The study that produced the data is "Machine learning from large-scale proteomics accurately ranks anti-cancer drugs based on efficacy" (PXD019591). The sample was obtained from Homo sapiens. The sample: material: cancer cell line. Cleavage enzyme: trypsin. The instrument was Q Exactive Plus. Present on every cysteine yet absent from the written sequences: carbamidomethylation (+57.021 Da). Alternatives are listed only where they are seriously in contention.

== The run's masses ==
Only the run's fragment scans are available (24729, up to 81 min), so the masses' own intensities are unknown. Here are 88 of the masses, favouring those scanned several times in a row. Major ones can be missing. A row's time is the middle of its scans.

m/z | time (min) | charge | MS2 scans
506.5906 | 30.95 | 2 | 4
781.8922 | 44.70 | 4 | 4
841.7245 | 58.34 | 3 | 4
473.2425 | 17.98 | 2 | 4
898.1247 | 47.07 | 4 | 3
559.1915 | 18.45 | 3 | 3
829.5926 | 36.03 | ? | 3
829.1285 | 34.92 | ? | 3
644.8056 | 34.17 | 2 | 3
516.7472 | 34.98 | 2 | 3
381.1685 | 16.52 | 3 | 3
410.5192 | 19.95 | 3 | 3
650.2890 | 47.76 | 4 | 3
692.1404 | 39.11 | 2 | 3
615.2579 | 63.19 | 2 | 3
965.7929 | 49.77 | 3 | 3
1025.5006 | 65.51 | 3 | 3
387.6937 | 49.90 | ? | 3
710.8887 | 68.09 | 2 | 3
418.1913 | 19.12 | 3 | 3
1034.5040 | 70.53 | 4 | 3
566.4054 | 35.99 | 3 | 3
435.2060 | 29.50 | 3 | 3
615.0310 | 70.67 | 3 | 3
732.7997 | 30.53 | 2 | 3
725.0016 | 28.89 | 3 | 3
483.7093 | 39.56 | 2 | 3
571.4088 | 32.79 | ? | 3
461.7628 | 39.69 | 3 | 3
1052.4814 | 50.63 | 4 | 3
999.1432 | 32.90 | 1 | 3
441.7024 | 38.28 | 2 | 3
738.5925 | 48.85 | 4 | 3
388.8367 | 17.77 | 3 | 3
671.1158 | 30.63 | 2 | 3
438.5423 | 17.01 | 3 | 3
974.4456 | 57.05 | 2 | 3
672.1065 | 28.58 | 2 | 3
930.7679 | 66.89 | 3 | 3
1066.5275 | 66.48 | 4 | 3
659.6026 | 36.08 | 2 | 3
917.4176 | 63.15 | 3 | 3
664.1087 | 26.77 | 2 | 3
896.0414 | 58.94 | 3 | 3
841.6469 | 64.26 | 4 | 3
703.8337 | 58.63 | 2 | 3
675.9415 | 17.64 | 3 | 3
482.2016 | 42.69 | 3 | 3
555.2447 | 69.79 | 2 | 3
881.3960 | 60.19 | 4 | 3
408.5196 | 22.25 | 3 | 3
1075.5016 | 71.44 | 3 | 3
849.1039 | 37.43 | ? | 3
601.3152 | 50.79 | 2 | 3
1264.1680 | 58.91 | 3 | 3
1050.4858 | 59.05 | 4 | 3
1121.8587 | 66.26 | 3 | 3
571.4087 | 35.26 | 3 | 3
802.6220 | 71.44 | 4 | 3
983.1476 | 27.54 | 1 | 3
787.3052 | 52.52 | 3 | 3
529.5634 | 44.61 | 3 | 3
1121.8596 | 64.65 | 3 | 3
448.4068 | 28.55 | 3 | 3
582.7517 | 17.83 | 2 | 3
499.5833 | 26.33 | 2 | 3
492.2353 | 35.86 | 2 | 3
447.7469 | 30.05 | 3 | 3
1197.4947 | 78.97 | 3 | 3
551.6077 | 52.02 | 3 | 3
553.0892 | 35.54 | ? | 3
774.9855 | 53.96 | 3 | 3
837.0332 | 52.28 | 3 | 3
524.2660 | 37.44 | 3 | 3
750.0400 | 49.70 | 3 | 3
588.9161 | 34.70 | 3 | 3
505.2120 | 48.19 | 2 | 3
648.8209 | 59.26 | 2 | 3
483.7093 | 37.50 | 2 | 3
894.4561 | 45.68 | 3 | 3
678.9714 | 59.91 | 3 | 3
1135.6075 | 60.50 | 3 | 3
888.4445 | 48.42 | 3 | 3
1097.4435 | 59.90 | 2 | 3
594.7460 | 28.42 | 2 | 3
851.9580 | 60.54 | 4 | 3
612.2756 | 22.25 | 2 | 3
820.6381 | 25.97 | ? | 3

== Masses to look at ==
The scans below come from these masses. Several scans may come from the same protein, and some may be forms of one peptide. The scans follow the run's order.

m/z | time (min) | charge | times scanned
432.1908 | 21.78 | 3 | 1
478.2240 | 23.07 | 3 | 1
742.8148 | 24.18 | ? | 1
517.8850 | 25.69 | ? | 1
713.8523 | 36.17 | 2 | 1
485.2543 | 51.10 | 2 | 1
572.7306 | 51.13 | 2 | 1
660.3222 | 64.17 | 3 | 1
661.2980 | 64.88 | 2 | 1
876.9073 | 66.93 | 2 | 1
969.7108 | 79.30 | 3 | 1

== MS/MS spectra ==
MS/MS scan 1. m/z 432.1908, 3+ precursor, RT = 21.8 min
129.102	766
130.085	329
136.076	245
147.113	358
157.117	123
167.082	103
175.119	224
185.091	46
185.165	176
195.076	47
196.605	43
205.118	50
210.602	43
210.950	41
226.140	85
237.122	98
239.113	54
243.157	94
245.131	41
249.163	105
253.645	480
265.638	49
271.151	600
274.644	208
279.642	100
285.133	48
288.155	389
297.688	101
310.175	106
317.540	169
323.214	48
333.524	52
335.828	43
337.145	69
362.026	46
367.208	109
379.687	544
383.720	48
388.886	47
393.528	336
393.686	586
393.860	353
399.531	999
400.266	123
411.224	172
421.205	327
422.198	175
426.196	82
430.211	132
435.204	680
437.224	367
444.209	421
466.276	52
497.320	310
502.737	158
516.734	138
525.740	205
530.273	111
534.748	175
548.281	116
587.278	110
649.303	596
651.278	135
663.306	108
Ranked matches:
1. RNPS[Phospho]PDHTYK (very high)
From: U2 small nuclear ribonucleoprotein auxiliary factor 35 kDa subunit-related protein 1 (ZRSR2P1, Q15695)
Fragment annotation: 129.10 y1-H2O+; 130.09 y1-NH3+; 136.08 immonium Y; 147.11 y1+; 239.11 internal HT; 243.16 a2+; 265.64 y4-H2O++; 271.15 b2+; 274.64 y4++; 310.18 y2+; 393.69 b7-H3PO4++; 399.53 parent-H3PO4+++; 411.22 y3+; 437.22 b4-H3PO4+; 444.21 b8-H3PO4++; 525.74 b9-H3PO4++; 530.27 y4-H2O+; 548.28 y4+; 649.30 b6-H3PO4+; 663.31 y5+

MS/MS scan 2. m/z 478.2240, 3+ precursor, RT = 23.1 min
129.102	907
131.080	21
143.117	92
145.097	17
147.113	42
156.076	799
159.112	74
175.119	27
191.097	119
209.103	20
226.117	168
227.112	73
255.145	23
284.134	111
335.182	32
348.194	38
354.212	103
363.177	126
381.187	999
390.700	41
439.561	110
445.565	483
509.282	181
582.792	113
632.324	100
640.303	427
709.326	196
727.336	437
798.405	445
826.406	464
Ranked matches:
1. AVS[Phospho]REDSVKPGAH (very high)
From: Heterogeneous nuclear ribonucleoprotein A3 (HNRNPA3, P51991)
Fragment annotation: 143.12 a2+; 156.08 y1+; 191.10 y4++; 209.10 y2-H2O+; 226.12 internal PGA; 227.11 y2+; 255.15 y5++; 284.13 y3+; 348.19 y7++; 354.21 internal KPGA; 363.18 y4-H2O+; 381.19 y4+; 445.57 parent-H3PO4+++; 509.28 y5+; 582.79 y11-H3PO4++; 632.32 y12-H3PO4++; 640.30 b6-H3PO4+; 727.34 b7-H3PO4+; 826.41 b8-H3PO4+

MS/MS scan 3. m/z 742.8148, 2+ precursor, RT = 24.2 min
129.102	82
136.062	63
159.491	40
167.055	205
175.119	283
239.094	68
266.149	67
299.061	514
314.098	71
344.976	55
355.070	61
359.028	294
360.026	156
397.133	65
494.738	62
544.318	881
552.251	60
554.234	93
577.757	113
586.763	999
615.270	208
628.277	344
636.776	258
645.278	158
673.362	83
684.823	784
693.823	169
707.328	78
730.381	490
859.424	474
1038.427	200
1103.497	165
Ranked matches:
1. LTS[Phospho]DEEGEPSGKR (very high)
From: RNA polymerase-associated protein LEO1 (LEO1, Q8WVC0)
Fragment annotation: 175.12 y1+; 494.74 y9++; 544.32 y5+; 552.25 y10++; 586.76 y11-H3PO4++; 673.36 y6+; 693.82 parent-H3PO4++; 730.38 y7+; 859.42 y8+; 1103.50 y10+

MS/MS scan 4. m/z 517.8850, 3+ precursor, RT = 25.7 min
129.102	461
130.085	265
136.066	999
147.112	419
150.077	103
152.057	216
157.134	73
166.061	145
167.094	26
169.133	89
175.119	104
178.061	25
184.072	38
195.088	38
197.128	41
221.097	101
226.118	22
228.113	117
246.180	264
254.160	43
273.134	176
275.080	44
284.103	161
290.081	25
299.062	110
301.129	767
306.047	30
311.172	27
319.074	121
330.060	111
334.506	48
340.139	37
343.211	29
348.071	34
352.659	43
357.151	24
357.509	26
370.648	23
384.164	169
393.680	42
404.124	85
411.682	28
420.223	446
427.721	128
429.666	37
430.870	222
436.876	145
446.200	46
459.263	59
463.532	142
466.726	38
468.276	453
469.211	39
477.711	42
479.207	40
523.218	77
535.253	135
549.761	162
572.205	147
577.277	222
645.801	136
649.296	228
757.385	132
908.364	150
Ranked matches:
1. YHT[Phospho]INGHNCEVK (very high)
From: Heterogeneous nuclear ribonucleoprotein A3 (HNRNPA3, P51991)
Fragment annotation: 129.10 y1-H2O+; 130.09 y1-NH3+; 147.11 y1+; 246.18 y2+; 273.13 a2+; 301.13 b2+; 384.16 b3-H3PO4+; 393.68 y6++; 404.12 internal NCE; 463.53 y11+++; 535.25 y4+; 577.28 y10-H3PO4++; 645.80 y11-H3PO4++; 649.30 y5+

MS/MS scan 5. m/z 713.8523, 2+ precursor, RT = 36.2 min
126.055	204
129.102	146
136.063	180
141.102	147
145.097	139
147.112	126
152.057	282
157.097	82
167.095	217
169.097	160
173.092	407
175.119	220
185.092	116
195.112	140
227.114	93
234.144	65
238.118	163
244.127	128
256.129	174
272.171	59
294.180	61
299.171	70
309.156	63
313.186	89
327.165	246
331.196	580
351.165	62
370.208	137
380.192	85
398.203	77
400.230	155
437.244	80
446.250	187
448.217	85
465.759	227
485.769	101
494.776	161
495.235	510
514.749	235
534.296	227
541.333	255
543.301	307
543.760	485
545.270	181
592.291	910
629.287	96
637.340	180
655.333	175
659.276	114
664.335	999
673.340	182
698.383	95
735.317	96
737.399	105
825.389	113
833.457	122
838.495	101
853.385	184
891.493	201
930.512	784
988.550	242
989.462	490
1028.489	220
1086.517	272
Ranked matches:
1. TAAPPPPSS[Phospho]PLPSK (moderate)
2. TAAPPPPS[Phospho]SPLPSK (very low)
These differ only in where the modification sits.
From: Ubiquitin-associated protein 2-like (UBAP2L, Q14157)
Fragment annotation for the leading candidate: 129.10 y1-H2O+; 141.10 internal AP-CO; 145.10 a2+; 147.11 y1+; 157.10 internal PS-CO; 169.10 internal AP; 173.09 b2+; 185.09 internal PS; 195.11 internal PP; 234.14 y2+; 244.13 b3+; 313.19 y3-H2O+; 331.20 y3+; 446.25 y9-H3PO4++; 494.78 y10-H3PO4++; 495.24 y9++; 541.33 y5+; 543.30 y11-H3PO4++; 543.76 y10++; 592.29 y11++; 659.28 internal PPSS[Phospho]PL; 891.49 y9-H3PO4+; 988.55 y10-H3PO4+; 989.46 y9+; 1086.52 y10+

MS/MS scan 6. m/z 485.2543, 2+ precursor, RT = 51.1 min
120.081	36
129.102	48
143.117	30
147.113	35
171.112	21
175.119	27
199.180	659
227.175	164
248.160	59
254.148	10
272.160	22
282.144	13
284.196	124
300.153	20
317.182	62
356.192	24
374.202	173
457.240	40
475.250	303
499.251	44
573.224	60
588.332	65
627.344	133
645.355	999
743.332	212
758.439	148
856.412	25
Ranked matches:
1. LLGLTGS[Phospho]TK (high)
From: Protein SCO2 homolog, mitochondrial (SCO2, O43819)
Fragment annotation: 129.10 y1-H2O+; 143.12 internal LG-CO; 147.11 y1+; 171.11 internal LG; 199.18 a2+; 227.18 b2+; 248.16 y2+; 254.15 internal GLT-H2O; 272.16 internal GLT; 284.20 b3+; 317.18 y3-H3PO4+; 374.20 y4-H3PO4+; 475.25 y5-H3PO4+; 573.22 y5+; 588.33 y6-H3PO4+; 645.36 y7-H3PO4+; 743.33 y7+; 758.44 y8-H3PO4+; 856.41 y8+

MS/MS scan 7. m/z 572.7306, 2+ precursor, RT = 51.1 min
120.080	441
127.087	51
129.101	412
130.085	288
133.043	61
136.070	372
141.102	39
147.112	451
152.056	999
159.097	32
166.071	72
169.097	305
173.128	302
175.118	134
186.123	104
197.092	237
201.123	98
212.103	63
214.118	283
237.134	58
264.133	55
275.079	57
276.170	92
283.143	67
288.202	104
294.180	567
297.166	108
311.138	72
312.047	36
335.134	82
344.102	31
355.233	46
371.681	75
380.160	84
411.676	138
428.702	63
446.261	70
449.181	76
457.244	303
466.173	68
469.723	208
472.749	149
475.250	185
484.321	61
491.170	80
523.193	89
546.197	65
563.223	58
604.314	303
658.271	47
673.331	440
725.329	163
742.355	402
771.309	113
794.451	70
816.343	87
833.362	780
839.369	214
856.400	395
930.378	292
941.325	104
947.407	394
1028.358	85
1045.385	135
Ranked matches:
1. VNCS[Phospho]FYFK (very high)
From: Splicing factor U2AF 35 kDa subunit (U2AF1, Q01081) (or a close relative)
Fragment annotation: 120.08 immonium F; 129.10 y1-H2O+; 130.09 y1-NH3+; 133.04 immonium C(cam); 147.11 y1+; 186.12 a2+; 197.09 b2-NH3+; 214.12 b2+; 275.08 internal NC; 276.17 y2-H2O+; 283.14 internal FY-CO; 294.18 y2+; 311.14 internal FY; 457.24 y3+; 466.17 y6++; 523.19 y7++; 604.31 y4+; 673.33 y5-H3PO4+; 771.31 y5+; 833.36 y6-H3PO4+; 947.41 y7-H3PO4+; 1028.36 y7-NH3+; 1045.39 y7+

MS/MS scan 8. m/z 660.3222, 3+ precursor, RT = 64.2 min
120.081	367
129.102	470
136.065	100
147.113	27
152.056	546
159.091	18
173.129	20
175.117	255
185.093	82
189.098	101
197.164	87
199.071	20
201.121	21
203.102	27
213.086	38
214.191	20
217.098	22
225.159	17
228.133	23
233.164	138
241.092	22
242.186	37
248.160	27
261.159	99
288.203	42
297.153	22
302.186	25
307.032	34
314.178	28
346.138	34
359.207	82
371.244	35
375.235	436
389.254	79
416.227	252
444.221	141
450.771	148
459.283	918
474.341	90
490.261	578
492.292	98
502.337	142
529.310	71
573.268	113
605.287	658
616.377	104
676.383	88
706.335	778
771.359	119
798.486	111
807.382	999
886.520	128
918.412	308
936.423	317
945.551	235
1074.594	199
Ranked matches:
1. KLFIGGLS[Phospho]FETTDDSLR (very high)
From: Heterogeneous nuclear ribonucleoprotein A3 (HNRNPA3, P51991)
Fragment annotation: 120.08 immonium F; 173.13 internal SL-CO; 175.12 y1+; 185.09 internal TT-H2O; 201.12 internal SL; 203.10 internal TT; 214.19 a2+; 225.16 b2-NH3+; 228.13 internal IGG; 233.16 internal LF-CO; 242.19 b2+; 261.16 internal LF; 288.20 y2+; 371.24 b3-H2O+; 375.24 y3+; 389.25 b3+; 474.34 a4+; 490.26 y4+; 502.34 b4+; 605.29 y5+; 616.38 b6+; 706.34 y6+; 798.49 b8-H3PO4+; 807.38 y7+; 918.41 y8-H2O+; 936.42 y8+; 945.55 b9-H3PO4+; 1074.59 b10-H3PO4+

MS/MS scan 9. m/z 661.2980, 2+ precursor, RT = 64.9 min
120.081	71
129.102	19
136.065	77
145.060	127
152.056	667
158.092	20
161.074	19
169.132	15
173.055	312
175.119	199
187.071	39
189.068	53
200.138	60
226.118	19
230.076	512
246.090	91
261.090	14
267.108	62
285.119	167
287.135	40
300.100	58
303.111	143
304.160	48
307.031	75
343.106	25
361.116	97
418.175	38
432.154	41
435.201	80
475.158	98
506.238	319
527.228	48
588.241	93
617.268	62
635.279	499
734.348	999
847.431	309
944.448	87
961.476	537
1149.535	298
Ranked matches:
1. [Carbamyl]-EGMNIVEAMER (high)
From: Peptidyl-prolyl cis-trans isomerase A (PPIA, P62937)
Fragment annotation: 145.06 a1+; 158.09 y1-NH3+; 161.07 internal GM-CO; 173.06 b1+; 175.12 y1+; 189.07 internal GM; 230.08 b2+; 246.09 internal MN; 261.09 internal ME; 287.14 y2-NH3+; 303.11 internal GMN; 304.16 y2+; 343.11 b3-H2O+; 361.12 b3+; 418.18 y3-NH3+; 435.20 y3+; 475.16 b4+; 506.24 y4+; 588.24 b5+; 617.27 y5-H2O+; 635.28 y5+; 734.35 y6+; 847.43 y7+; 944.45 y8-NH3+; 961.48 y8+; 1149.54 y10+

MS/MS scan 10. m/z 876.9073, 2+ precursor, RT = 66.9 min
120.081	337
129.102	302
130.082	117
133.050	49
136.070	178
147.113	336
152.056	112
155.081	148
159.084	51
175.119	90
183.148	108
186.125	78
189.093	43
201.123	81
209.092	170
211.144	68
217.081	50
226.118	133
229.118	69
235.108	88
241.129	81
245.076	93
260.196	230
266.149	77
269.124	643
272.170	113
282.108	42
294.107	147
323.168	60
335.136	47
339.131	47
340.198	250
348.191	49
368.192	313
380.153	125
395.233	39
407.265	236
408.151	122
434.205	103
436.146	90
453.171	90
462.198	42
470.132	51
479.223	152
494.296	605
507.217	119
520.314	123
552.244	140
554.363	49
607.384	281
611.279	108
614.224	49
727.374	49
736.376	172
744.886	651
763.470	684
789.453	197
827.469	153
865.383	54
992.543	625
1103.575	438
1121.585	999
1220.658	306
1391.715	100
Ranked matches:
1. LST[Phospho]AVYSNDDLFISK (low)
From: Reticulon-4 (RTN4, Q9NQC3), if the peptide is right
Fragment annotation: 120.08 immonium F; 129.10 y1-H2O+; 147.11 y1+; 201.12 b2+; 453.17 b4+; 494.30 y4+; 552.24 b5+; 607.38 y5+

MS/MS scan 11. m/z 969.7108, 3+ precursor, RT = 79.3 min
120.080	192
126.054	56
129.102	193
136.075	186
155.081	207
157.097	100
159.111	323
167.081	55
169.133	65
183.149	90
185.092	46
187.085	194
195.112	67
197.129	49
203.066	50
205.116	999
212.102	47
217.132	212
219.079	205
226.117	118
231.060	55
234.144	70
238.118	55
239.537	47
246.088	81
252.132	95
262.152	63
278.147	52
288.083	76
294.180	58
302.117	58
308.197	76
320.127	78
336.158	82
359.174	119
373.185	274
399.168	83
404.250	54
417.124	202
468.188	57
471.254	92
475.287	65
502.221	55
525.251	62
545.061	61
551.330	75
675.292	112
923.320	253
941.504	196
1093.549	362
Ranked matches:
1. DDGEMGGNFLNPFQSESYS[Phospho]PSMTMSV (low)
2. DDGEMGGNFLNPFQSESYSPS[Phospho]MTMSV (very low)
These differ only in where the modification sits.
From: Single-stranded DNA-binding protein 2 (SSBP2, P81877), if the peptide is right
Fragment annotation for the leading candidate: 120.08 immonium F; 136.08 immonium Y; 203.07 a2+; 205.12 y2+; 231.06 b2+; 246.09 internal MGG; 288.08 b3+; 302.12 internal SMT-H2O; 320.13 internal SMT; 336.16 y3+; 373.19 internal PFQ; 417.12 b4+; 923.32 b9+

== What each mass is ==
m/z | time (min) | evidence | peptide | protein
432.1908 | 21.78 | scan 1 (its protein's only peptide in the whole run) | RNPS[Phospho]PDHTYK | ZRSR2P1 (rests on one peptide)
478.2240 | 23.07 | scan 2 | AVS[Phospho]REDSVKPGAH | HNRNPA3
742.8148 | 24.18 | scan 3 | LTS[Phospho]DEEGEPSGKR | LEO1
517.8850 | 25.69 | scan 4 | YHT[Phospho]INGHNCEVK | HNRNPA3
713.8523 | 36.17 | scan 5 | TAAPPPPSS[Phospho]PLPSK (site uncertain) | UBAP2L
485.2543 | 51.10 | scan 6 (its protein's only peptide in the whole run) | LLGLTGS[Phospho]TK | SCO2 (rests on one peptide)
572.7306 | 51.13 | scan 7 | VNCS[Phospho]FYFK | U2AF1 (or a close relative)
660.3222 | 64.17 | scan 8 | KLFIGGLS[Phospho]FETTDDSLR | HNRNPA3
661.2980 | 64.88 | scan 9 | [Carbamyl]-EGMNIVEAMER | PPIA
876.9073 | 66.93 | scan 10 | LST[Phospho]AVYSNDDLFISK (uncertain) | RTN4, if the peptide is right
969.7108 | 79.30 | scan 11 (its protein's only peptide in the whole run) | DDGEMGGNFLNPFQSESYS[Phospho]PSMTMSV (only a guess) | SSBP2, if the peptide is right (rests on one peptide)

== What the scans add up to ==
- Scans 2, 4 and 8: 3 peptides of Heterogeneous nuclear ribonucleoprotein A3 (HNRNPA3, P51991). These scans cover residues 36-52, 110-122 and 188-199 of its 378 residues.